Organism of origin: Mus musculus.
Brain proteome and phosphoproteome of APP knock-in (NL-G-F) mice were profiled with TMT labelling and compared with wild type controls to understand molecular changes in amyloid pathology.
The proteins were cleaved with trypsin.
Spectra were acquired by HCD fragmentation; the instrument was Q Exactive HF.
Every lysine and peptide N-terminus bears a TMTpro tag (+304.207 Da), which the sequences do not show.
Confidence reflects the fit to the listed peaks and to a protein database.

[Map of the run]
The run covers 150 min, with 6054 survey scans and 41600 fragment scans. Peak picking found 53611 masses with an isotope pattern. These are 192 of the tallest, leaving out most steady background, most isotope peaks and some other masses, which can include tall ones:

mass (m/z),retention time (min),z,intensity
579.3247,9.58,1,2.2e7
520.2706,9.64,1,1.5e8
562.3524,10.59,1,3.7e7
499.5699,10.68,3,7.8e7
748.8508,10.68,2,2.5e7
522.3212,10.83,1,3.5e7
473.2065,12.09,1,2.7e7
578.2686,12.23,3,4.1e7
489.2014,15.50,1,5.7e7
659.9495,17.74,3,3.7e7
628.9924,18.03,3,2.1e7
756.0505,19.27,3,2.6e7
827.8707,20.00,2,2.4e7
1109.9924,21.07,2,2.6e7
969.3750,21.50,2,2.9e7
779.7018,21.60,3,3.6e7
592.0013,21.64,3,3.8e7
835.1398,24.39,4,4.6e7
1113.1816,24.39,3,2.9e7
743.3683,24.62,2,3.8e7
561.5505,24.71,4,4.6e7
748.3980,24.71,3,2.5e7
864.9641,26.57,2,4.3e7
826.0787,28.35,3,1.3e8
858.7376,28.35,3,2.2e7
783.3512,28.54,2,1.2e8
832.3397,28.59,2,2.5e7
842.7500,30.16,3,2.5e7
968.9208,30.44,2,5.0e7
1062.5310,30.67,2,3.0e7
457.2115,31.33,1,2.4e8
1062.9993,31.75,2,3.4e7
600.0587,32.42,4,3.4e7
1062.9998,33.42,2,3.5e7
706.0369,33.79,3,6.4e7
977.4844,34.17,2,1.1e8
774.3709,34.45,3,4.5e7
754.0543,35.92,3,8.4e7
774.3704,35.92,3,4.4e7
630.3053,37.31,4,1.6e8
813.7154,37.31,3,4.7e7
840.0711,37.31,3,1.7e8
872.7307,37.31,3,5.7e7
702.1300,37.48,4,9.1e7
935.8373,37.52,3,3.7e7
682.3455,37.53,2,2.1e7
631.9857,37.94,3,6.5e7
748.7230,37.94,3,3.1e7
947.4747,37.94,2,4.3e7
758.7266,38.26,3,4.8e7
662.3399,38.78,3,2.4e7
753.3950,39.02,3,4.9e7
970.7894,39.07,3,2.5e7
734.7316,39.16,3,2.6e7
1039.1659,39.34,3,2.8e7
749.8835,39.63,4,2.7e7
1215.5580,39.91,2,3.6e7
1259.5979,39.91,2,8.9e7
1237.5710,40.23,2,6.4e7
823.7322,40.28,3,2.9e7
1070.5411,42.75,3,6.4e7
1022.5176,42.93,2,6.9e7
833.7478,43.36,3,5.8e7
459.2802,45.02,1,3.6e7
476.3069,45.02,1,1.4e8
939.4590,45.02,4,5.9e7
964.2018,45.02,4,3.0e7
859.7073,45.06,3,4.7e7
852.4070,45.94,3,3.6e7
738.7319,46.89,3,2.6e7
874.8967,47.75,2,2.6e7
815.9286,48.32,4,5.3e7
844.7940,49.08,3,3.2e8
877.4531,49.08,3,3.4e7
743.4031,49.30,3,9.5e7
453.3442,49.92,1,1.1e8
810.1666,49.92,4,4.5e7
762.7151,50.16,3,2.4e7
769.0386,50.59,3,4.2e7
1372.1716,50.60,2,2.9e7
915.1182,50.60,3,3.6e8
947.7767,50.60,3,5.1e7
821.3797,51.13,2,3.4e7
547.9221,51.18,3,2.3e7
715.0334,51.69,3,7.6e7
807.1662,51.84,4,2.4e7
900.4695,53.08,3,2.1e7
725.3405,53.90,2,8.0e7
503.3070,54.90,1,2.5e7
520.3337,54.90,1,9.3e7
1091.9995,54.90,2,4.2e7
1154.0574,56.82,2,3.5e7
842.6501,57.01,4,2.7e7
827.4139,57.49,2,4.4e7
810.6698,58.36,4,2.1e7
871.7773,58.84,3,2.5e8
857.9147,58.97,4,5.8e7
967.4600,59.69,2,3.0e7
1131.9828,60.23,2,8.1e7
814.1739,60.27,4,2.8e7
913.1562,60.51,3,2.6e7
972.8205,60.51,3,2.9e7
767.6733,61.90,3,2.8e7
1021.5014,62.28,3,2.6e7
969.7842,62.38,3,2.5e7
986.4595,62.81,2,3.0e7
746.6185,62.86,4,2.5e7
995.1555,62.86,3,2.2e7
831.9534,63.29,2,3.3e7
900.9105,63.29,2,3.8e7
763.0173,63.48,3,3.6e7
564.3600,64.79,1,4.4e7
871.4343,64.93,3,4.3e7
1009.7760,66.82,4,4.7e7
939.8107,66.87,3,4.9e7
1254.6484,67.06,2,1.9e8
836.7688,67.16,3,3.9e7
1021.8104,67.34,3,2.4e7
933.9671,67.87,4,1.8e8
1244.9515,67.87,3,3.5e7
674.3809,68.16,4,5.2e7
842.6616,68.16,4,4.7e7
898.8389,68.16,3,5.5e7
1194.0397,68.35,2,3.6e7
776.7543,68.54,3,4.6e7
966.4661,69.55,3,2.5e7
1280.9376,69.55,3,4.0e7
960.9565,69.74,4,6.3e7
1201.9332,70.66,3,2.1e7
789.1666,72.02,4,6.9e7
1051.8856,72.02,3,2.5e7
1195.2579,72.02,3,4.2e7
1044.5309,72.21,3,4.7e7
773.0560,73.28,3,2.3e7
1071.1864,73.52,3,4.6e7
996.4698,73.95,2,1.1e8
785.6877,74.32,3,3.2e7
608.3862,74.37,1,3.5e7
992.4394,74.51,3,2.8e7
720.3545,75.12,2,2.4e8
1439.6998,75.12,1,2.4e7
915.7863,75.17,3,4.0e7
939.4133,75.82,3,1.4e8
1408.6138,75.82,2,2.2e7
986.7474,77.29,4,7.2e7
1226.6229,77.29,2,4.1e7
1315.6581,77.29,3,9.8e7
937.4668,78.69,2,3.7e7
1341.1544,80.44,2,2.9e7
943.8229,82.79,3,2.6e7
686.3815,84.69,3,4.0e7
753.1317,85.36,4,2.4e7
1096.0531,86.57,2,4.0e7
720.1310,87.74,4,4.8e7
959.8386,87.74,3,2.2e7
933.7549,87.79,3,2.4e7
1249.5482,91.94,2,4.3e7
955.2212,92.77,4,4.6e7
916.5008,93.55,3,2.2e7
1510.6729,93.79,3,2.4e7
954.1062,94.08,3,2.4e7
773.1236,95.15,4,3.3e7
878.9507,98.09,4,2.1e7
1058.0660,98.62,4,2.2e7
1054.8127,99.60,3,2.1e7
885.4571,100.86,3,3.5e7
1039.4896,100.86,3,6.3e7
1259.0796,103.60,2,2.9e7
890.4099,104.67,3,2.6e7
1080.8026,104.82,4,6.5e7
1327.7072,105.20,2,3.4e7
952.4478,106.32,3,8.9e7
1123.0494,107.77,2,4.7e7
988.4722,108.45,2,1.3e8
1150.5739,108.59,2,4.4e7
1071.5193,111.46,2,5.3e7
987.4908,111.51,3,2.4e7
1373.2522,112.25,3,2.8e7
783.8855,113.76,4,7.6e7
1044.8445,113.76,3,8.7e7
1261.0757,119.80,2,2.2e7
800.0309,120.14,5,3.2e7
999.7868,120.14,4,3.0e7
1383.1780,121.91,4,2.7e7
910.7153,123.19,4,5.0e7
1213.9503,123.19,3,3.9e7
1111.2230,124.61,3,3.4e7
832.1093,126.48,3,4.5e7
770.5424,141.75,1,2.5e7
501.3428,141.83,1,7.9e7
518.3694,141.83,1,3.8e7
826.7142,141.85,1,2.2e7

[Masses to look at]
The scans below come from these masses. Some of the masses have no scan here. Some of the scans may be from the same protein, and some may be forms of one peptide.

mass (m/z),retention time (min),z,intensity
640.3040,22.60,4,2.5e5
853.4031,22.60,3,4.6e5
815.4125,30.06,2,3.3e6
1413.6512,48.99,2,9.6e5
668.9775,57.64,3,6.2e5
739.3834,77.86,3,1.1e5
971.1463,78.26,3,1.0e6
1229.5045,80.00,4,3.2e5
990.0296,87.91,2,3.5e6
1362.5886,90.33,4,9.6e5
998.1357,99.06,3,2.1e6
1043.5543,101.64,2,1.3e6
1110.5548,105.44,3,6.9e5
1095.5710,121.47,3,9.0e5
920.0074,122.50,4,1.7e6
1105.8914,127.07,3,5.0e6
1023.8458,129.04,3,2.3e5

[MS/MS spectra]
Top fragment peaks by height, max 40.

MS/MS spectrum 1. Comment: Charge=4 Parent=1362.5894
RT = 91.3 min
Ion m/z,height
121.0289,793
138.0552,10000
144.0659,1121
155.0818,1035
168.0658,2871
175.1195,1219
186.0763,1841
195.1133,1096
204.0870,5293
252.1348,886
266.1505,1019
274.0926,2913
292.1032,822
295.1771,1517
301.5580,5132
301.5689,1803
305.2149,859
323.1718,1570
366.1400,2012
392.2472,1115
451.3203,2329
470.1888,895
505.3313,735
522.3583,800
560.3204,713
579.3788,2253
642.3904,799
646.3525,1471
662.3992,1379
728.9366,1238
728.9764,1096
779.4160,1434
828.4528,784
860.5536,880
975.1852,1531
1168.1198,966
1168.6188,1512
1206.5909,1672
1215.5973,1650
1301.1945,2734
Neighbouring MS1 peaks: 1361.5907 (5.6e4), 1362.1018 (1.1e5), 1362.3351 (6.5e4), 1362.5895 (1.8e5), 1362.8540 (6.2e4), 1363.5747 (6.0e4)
Leading candidate: not identified

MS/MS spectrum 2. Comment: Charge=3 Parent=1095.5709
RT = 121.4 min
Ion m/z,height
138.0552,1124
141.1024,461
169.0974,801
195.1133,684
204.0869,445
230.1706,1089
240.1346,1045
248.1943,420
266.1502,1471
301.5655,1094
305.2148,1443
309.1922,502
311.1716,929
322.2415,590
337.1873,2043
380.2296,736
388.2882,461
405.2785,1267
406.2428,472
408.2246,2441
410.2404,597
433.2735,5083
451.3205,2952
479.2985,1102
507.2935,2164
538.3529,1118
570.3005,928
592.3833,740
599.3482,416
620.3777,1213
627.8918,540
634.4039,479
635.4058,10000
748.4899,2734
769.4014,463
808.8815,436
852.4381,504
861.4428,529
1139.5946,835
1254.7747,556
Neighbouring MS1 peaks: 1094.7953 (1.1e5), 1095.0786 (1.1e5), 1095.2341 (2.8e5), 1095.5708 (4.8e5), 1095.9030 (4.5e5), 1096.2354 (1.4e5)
Leading candidate: QPS[+79.9663]WERS[+79.9663]PAASAPSLPPAAAVLPSK isolated at M+1
Conf.: outside chance, 35%
Other possibilities: QPSWERS[+79.9663]PAAS[+79.9663]APSLPPAAAVLPSK isolated at M+1 (outside chance, 15%); QPS[+79.9663]WERSPAAS[+79.9663]APSLPPAAAVLPSK isolated at M+1 (outside chance, 10%); QPSWERS[+79.9663]PAASAPS[+79.9663]LPPAAAVLPSK isolated at M+1 (outside chance, 10%)
The doubt is over which residue is modified.
From: Reticulon-4 (Rtn4, Q99P72), if the peptide is right
Explained peaks, taking the likeliest candidate:
451.3205	y1
538.3529	y2
635.4058	y3
748.4899	y4
1254.7747	y10
627.8918	y10++
433.2735	b1
599.3482	b3-H3PO4
405.2785	a1
141.1024	int PA-CO
169.0974	int PA
195.1133	int PP
240.1346	int PAA
266.1502	int PPA
311.1716	int PAAA
337.1873	int PPAA
408.2246	int PPAAA
410.2404	int PAAAV
507.2935	int PPAAAV
305.2148	whole tag

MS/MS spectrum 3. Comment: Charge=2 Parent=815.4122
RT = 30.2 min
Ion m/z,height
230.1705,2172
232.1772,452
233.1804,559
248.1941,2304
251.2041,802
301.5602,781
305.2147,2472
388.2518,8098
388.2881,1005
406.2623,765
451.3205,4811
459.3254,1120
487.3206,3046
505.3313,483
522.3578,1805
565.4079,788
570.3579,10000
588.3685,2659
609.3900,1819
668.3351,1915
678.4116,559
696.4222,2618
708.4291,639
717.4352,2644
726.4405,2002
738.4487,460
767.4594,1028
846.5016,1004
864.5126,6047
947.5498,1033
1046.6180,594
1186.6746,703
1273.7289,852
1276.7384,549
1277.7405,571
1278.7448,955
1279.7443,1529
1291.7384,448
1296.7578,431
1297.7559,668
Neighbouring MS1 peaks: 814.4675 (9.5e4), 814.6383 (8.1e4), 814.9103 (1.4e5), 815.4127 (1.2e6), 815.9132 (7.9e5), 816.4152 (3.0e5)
Leading candidate: T[+79.9663]VT[+79.9663]PASSAK
Conf.: secure, 99%
From: Dihydropyrimidinase-related protein 2 (Dpysl2, O08553)
Explained peaks:
451.3205	y1
522.3578	y2
609.3900	y3
696.4222	y4
767.4594	y5
864.5126	y6
505.3313	y2-NH3
678.4116	y4-H2O
846.5016	y6-H2O
947.5498	y7-H3PO4
1046.6180	y8-H3PO4
487.3206	b2-H3PO4
668.3351	b3-H3PO4
305.2147	whole tag

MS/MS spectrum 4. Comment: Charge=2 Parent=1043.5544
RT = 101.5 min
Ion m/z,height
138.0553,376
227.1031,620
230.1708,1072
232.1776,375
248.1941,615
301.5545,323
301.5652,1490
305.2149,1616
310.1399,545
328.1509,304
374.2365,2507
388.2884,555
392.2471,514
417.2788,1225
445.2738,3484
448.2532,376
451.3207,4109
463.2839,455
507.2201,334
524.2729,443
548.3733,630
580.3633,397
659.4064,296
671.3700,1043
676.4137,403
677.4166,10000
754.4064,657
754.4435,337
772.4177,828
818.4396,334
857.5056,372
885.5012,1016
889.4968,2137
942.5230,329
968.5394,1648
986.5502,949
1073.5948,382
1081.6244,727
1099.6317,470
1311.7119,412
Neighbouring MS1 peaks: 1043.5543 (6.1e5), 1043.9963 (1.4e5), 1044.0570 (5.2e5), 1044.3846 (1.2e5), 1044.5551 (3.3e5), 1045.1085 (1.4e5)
Leading candidate: SAPET[+79.9663]LTLPDPEK
Conf.: uncertain, 60%
Other possibilities: SAPETLT[+79.9663]LPDPEK (outside chance, 20%); S[+79.9663]APETLTLPDPEK (outside chance, 15%)
The doubt is over which residue is modified.
From: Cytoplasmic phosphatidylinositol transfer protein 1 (Pitpnc1, Q8K4R4)
Explained peaks, taking the likeliest candidate:
451.3207	y1
580.3633	y2
677.4166	y3
889.4968	y5
392.2471	b1
463.2839	b2
659.4064	y3-H2O
445.2738	b2-H2O
671.3700	b4-H2O
772.4177	b5-H3PO4
885.5012	b6-H3PO4
986.5502	b7-H3PO4
1099.6317	b8-H3PO4
1311.7119	b10-H3PO4
227.1031	int PE
310.1399	int PDP
305.2149	whole tag

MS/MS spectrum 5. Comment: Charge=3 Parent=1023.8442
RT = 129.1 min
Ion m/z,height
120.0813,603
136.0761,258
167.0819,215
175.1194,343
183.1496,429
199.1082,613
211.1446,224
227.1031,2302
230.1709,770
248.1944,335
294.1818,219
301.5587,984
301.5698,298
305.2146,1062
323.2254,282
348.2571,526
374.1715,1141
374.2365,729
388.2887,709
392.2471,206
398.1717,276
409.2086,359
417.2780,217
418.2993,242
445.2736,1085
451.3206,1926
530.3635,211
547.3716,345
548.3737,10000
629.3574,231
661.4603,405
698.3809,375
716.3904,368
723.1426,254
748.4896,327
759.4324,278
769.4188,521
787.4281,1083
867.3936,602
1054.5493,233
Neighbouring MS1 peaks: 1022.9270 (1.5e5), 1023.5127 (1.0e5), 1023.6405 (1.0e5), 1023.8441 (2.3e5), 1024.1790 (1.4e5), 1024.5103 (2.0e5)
Leading candidate: SAPS[+79.9663]SAPST[+79.9663]PLSTDAPEFLSIPK isolated at M+1
Conf.: outside chance, 30%
Other possibilities: S[+79.9663]APSSAPST[+79.9663]PLSTDAPEFLSIPK isolated at M+1 (outside chance, 10%); SAPS[+79.9663]SAPSTPLS[+79.9663]TDAPEFLSIPK isolated at M+1 (outside chance, 10%); SAPS[+79.9663]SAPS[+79.9663]TPLSTDAPEFLSIPK isolated at M+1 (outside chance, 10%)
The doubt is over which residue is modified.
From: Cytoplasmic phosphatidylinositol transfer protein 1 (Pitpnc1, Q8K4R4), if the peptide is right
Explained peaks, taking the likeliest candidate:
451.3206	y1
548.3737	y2
661.4603	y3
748.4896	y4
392.2471	b1
530.3635	y2-H2O
445.2736	b2-H2O
629.3574	b4-H3PO4
716.3904	b5-H3PO4
787.4281	b6-H3PO4
867.3936	b6-H2O
183.1496	int PL-CO
199.1082	int PE-CO
211.1446	int PL
227.1031	int PE
374.1715	int PEF
120.0813	immonium F
305.2146	whole tag

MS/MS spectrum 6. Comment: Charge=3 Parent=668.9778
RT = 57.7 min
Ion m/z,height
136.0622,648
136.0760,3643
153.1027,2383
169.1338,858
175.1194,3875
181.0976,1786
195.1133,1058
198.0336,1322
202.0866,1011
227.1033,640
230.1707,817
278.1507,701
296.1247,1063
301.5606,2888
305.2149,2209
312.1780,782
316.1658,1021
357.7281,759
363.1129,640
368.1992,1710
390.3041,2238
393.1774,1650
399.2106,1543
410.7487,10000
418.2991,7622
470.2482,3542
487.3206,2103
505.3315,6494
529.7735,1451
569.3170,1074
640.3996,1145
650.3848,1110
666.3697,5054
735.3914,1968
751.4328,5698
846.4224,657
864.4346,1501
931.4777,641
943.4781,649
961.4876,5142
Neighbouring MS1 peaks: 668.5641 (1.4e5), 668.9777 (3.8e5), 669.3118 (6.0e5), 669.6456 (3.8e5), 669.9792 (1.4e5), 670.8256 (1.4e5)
Leading candidate: ISYT[+79.9663]PPES[+79.9663]PVASHR
Conf.: secure, 98%
From: Transcription factor ETV6 (Etv6, P97360)
Explained peaks:
175.1194	y1
312.1780	y2
399.2106	y3
470.2482	y4
569.3170	y5
666.3697	y6
418.2991	b1
505.3315	b2
735.3914	y7-H3PO4
368.1992	y7-H3PO4++
864.4346	y8-H3PO4
961.4876	y9-H3PO4
529.7735	y10-H3PO4++
487.3206	b2-H2O
650.3848	b3-H2O
751.4328	b4-H3PO4
390.3041	a1
640.3996	a3
195.1133	int PP
227.1033	int PE
136.0760	immonium Y
305.2149	whole tag

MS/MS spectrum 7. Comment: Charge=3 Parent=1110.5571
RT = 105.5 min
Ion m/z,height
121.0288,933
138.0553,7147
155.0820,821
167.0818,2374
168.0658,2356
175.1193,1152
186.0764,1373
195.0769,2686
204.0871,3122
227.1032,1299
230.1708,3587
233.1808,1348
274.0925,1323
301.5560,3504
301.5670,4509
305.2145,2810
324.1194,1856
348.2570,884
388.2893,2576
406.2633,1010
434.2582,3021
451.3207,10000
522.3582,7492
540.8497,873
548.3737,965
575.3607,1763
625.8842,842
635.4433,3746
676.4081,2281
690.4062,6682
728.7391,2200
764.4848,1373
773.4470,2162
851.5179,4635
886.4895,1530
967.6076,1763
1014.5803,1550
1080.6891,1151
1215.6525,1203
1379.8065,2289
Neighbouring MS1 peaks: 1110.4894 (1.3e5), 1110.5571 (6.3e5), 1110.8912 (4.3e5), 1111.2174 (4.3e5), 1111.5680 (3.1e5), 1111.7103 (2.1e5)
Leading candidate: ETKLS[+79.9663]TEPS[+79.9663]PEFSNYSEIAK
Conf.: probable, 90%
Other possibilities: ETKLST[+79.9663]EPS[+79.9663]PEFSNYSEIAK (outside chance, 5%)
The doubt is over which residue is modified.
From: Reticulon-4 (Rtn4, Q99P72)
Explained peaks, taking the likeliest candidate:
451.3207	y1
522.3582	y2
635.4433	y3
764.4848	y4
851.5179	y5
1014.5803	y6
1215.6525	y8
434.2582	b1
967.6076	b3
1080.6891	b4
540.8497	b4++
575.3607	b5-H3PO4++
625.8842	b6-H3PO4++
1379.8065	b7-H3PO4
690.4062	b7-H3PO4++
406.2633	a1
227.1032	int EP
305.2145	whole tag

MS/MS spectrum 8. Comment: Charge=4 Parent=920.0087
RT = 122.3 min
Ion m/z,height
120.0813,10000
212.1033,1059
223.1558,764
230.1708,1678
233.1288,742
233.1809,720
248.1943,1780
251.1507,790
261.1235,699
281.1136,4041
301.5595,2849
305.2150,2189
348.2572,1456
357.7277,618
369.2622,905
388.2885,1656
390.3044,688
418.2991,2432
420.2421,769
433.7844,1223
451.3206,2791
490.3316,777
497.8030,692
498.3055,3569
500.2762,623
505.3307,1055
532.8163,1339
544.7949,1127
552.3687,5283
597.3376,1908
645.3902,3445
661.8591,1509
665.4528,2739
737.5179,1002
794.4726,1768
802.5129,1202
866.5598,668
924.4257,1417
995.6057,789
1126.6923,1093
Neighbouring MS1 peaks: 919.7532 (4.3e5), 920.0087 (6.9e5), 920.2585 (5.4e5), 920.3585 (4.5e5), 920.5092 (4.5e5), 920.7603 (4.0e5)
Leading candidate: LSAS[+79.9663]PQEVGKPYLESFQPNLHITK isolated at M+1
Conf.: probable, 90%
From: Reticulon-4 (Rtn4, Q99P72)
Explained peaks:
451.3206	y1
552.3687	y2
665.4528	y3
802.5129	y4
1126.6923	y7
418.2991	b1
505.3307	b2
645.3902	b4-H3PO4
794.4726	b10-H3PO4++
390.3044	a1
212.1033	int PN
223.1558	int LH-CO
233.1288	int PY-CO
251.1507	int LH
261.1235	int PY
490.3316	int GK
120.0813	immonium F
305.2150	whole tag

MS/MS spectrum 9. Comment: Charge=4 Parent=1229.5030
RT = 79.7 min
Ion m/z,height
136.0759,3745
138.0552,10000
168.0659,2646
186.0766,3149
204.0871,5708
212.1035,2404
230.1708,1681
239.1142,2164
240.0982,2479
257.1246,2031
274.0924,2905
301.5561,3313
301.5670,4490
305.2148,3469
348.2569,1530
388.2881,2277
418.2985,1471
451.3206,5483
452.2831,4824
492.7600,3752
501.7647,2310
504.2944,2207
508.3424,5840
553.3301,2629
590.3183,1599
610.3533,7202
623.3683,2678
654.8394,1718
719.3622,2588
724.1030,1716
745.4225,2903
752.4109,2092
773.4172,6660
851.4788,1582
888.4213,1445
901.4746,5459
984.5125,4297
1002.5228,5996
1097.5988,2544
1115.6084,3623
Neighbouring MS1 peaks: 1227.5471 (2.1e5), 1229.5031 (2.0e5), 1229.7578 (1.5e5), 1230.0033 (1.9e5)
Leading candidate: no confident match

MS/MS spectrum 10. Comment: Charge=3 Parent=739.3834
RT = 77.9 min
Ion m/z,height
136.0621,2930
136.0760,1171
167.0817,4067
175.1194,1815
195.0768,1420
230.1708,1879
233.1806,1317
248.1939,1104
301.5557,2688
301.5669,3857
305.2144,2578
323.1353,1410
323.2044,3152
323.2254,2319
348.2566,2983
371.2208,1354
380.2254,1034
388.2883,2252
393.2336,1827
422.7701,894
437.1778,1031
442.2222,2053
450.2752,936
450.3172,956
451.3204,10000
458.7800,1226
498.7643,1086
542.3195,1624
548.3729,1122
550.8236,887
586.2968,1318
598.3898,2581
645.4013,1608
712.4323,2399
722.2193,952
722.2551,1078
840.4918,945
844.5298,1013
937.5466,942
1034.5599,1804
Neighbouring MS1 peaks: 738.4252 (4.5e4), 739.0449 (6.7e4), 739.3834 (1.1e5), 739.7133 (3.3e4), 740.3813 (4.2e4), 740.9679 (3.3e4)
Leading candidate: RTT[+79.9663]GT[+79.9663]LPSPQNFK isolated at M+1
Conf.: uncertain, 60%
Other possibilities: RT[+79.9663]TGT[+79.9663]LPSPQNFK isolated at M+1 (outside chance, 30%)
The doubt is over which residue is modified.
From: MAGUK p55 subfamily member 3 (Mpp3, O88910)
Explained peaks, taking the likeliest candidate:
451.3204	y1
598.3898	y2
712.4323	y3
840.4918	y4
937.5466	y5
645.4013	b3-H3PO4
323.2044	b3-H3PO4++
442.2222	b5-H3PO4++
498.7643	b6-H3PO4++
305.2144	whole tag

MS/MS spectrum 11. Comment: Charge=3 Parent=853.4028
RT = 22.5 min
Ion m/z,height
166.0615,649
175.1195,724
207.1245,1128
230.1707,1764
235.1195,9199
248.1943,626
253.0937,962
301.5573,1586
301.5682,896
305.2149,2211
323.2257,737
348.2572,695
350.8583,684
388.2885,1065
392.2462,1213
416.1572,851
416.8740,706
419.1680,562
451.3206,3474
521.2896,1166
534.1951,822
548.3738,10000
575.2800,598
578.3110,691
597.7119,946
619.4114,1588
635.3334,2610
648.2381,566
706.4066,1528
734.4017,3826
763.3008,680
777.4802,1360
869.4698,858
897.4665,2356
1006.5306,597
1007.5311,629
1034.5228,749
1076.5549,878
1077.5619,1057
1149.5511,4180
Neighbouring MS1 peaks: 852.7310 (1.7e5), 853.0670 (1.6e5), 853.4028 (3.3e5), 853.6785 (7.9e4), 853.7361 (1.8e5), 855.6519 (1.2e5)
Leading candidate: SEGGVYHDPHS[+79.9663]DDGTAPK isolated at M+1
Conf.: secure, 99%
From: Cyclin-dependent kinase-like 5 (Cdkl5, Q3UTQ8)
Explained peaks:
451.3206	y1
548.3738	y2
619.4114	y3
777.4802	y5
1007.5311	y7
392.2462	b1
521.2896	b2
578.3110	b3
635.3334	b4
734.4017	b5
897.4665	b6
1034.5228	b7
1149.5511	b8
575.2800	b8++
1076.5549	y8-H3PO4
706.4066	a5
869.4698	a6
1006.5306	a7
207.1245	int PH-CO
235.1195	int PH
253.0937	int HD
416.1572	int YHD
305.2149	whole tag
1077.5619	y8-H3PO4 isotope

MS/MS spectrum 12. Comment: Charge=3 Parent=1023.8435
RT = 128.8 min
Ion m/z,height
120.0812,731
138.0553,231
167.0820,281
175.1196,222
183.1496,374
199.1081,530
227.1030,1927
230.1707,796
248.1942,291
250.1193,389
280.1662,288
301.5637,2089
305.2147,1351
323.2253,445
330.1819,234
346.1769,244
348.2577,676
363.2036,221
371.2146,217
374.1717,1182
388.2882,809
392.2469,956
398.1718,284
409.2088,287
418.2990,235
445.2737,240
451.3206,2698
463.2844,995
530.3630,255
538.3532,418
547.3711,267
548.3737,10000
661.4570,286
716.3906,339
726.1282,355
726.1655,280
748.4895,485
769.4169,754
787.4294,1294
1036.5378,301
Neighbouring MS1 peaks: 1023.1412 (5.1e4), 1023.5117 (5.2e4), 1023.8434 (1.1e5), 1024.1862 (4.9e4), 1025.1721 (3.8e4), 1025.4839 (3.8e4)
Leading candidate: SAPSS[+79.9663]APST[+79.9663]PLSTDAPEFLSIPK isolated at M+1
Conf.: outside chance, 25%
Other possibilities: SAPS[+79.9663]SAPST[+79.9663]PLSTDAPEFLSIPK isolated at M+1 (outside chance, 15%); SAPSS[+79.9663]APSTPLS[+79.9663]TDAPEFLSIPK isolated at M+1 (outside chance, 5%); SAPSSAPS[+79.9663]T[+79.9663]PLSTDAPEFLSIPK isolated at M+1 (outside chance, 5%)
The doubt is over which residue is modified.
From: Cytoplasmic phosphatidylinositol transfer protein 1 (Pitpnc1, Q8K4R4), if the peptide is right
Explained peaks, taking the likeliest candidate:
451.3206	y1
548.3737	y2
661.4570	y3
748.4895	y4
392.2469	b1
463.2844	b2
530.3630	y2-H2O
445.2737	b2-H2O
716.3906	b5-H3PO4
787.4294	b6-H3PO4
199.1081	int PE-CO
227.1030	int PE
374.1717	int PEF
120.0812	immonium F
305.2147	whole tag

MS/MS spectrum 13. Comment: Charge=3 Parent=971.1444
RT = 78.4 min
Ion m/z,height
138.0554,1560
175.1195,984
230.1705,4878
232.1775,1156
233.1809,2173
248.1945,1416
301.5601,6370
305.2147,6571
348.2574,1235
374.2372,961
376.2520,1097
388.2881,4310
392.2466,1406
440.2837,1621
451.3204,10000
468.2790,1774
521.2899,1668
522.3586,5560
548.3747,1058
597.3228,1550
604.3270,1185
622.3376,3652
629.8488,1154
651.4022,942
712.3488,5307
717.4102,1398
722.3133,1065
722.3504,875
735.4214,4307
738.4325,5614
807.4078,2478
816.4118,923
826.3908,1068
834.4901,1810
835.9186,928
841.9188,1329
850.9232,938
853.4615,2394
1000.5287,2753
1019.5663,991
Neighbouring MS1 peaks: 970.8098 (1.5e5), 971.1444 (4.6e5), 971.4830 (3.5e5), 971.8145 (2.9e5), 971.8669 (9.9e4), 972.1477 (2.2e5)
Leading candidate: YEDNKGS[+79.9663]NDSIFDSEAK
Conf.: favoured, 75%
Other possibilities: YEDNKGSNDS[+79.9663]IFDSEAK (outside chance, 25%)
The doubt is over which residue is modified.
From: Cytoplasmic phosphatidylinositol transfer protein 1 (Pitpnc1, Q8K4R4)
Explained peaks, taking the likeliest candidate:
451.3204	y1
522.3586	y2
651.4022	y3
738.4325	y4
853.4615	y5
1000.5287	y6
468.2790	b1
597.3228	b2
712.3488	b3
826.3908	b4
629.8488	b5++
807.4078	b9-H3PO4++
850.9232	b10-H3PO4++
440.2837	a1
305.2147	whole tag

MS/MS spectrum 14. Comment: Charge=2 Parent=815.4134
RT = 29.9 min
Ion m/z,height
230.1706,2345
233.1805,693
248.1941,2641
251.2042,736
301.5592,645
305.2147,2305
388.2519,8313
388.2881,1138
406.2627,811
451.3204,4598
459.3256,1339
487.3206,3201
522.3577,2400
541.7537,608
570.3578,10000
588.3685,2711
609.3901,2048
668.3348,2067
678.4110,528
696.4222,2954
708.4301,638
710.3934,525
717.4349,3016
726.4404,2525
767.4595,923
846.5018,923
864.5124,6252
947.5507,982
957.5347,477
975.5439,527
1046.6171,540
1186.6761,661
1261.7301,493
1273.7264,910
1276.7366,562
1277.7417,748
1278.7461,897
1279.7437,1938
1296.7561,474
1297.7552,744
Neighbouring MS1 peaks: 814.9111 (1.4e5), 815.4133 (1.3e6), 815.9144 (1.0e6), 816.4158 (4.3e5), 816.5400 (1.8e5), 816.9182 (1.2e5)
The same precursor as scan 3 and at about the same time. Recurring here: that scan's y1, y2, y3, y4, y5 and y6.
Leading candidate: T[+79.9663]VT[+79.9663]PASSAK
Conf.: secure, 99%
From: Dihydropyrimidinase-related protein 2 (Dpysl2, O08553)
Explained peaks:
451.3204	y1
522.3577	y2
609.3901	y3
696.4222	y4
767.4595	y5
864.5124	y6
678.4110	y4-H2O
846.5018	y6-H2O
947.5507	y7-H3PO4
1046.6171	y8-H3PO4
487.3206	b2-H3PO4
668.3348	b3-H3PO4
305.2147	whole tag

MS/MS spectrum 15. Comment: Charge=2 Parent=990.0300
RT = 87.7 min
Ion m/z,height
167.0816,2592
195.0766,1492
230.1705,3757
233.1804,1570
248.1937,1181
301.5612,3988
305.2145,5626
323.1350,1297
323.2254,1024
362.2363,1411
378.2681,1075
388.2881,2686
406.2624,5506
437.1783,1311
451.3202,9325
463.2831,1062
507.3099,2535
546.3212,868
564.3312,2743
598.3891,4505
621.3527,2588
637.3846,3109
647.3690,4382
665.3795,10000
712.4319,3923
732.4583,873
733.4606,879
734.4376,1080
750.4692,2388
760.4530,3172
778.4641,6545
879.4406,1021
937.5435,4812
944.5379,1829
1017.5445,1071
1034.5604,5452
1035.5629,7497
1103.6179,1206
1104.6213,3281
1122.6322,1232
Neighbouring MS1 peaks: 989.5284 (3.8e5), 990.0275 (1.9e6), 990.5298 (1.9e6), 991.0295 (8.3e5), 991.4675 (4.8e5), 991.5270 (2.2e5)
Leading candidate: TTGTLPS[+79.9663]PQNFK
Conf.: secure, 99%
From: MAGUK p55 subfamily member 3 (Mpp3, O88910)
Explained peaks:
451.3202	y1
598.3891	y2
712.4319	y3
937.5435	y5
406.2624	b1
507.3099	b2
564.3312	b3
665.3795	b4
778.4641	b5
1103.6179	y7-H3PO4
546.3212	b3-H2O
647.3690	b4-H2O
760.4530	b5-H2O
944.5379	b7-H3PO4
378.2681	a1
637.3846	a4
750.4692	a5
305.2145	whole tag

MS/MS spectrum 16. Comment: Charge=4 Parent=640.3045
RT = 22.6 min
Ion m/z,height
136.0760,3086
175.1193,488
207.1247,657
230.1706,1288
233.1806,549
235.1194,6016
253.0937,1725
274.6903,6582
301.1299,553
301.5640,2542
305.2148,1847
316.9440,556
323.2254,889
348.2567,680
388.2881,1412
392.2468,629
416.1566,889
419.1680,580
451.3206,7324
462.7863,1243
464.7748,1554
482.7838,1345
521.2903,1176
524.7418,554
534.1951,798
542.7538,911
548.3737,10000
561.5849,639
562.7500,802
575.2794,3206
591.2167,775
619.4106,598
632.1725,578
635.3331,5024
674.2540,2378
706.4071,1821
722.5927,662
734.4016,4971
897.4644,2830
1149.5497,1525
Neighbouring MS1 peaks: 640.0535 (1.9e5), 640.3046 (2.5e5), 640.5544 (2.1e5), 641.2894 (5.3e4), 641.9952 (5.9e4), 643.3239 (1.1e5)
Leading candidate: SEGGVYHDPHS[+79.9663]DDGTAPK isolated at M+1
Conf.: favoured, 70%
Other possibilities: SEGGVYHDPHSDDGT[+79.9663]APK isolated at M+1 (outside chance, 25%)
The doubt is over which residue is modified.
From: Cyclin-dependent kinase-like 5 (Cdkl5, Q3UTQ8)
Explained peaks, taking the likeliest candidate:
451.3206	y1
548.3737	y2
274.6903	y2++
619.4106	y3
392.2468	b1
521.2903	b2
635.3331	b4
734.4016	b5
897.4644	b6
1149.5497	b8
575.2794	b8++
706.4071	a5
207.1247	int PH-CO
235.1194	int PH
253.0937	int HD
301.1299	int YH
416.1566	int YHD
632.1725	int PHS[+79.9663]DD
136.0760	immonium Y
305.2148	whole tag

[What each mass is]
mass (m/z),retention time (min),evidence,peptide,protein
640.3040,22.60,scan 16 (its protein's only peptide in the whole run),SEGGVYHDPHS[+79.9663]DDGTAPK isolated at M+1 (site uncertain),Cdkl5 (rests on one peptide)
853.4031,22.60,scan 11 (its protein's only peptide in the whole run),SEGGVYHDPHS[+79.9663]DDGTAPK isolated at M+1,Cdkl5 (rests on one peptide)
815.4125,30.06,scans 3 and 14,T[+79.9663]VT[+79.9663]PASSAK,Dpysl2
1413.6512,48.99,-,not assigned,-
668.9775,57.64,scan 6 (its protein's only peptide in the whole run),ISYT[+79.9663]PPES[+79.9663]PVASHR,Etv6 (rests on one peptide)
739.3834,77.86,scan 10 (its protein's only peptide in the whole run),RTT[+79.9663]GT[+79.9663]LPSPQNFK isolated at M+1 (site uncertain),Mpp3 (rests on one peptide)
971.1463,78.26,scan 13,YEDNKGS[+79.9663]NDSIFDSEAK (site uncertain),Pitpnc1
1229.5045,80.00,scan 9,not assigned,-
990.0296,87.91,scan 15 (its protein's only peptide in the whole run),TTGTLPS[+79.9663]PQNFK,Mpp3 (rests on one peptide)
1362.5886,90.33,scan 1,not assigned,-
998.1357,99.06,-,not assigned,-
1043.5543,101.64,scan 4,SAPET[+79.9663]LTLPDPEK (site uncertain),Pitpnc1
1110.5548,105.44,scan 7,ETKLS[+79.9663]TEPS[+79.9663]PEFSNYSEIAK (site uncertain),Rtn4
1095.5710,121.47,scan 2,QPS[+79.9663]WERS[+79.9663]PAASAPSLPPAAAVLPSK isolated at M+1 (only a guess),"Rtn4, if the peptide is right"
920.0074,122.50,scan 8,LSAS[+79.9663]PQEVGKPYLESFQPNLHITK isolated at M+1,Rtn4
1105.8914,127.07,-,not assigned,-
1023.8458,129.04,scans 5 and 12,SAPS[+79.9663]SAPST[+79.9663]PLSTDAPEFLSIPK isolated at M+1 (only a guess),"Pitpnc1, if the peptide is right"

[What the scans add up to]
- Scans 4 and 13: 2 peptides of Cytoplasmic phosphatidylinositol transfer protein 1 (Pitpnc1, Q8K4R4). These scans cover residues 113-129 and 299-311 of its 332 residues. Scans 5 and 12 may belong here too.
- Scans 7 and 8: 2 peptides of Reticulon-4 (Rtn4, Q99P72). These scans cover residues 682-701 and 765-788 of its 1162 residues. Scan 2 may belong here too.
- Scans 10 and 15: 2 peptides of MAGUK p55 subfamily member 3 (Mpp3, O88910). These scans cover residues 300-312 of its 568 residues.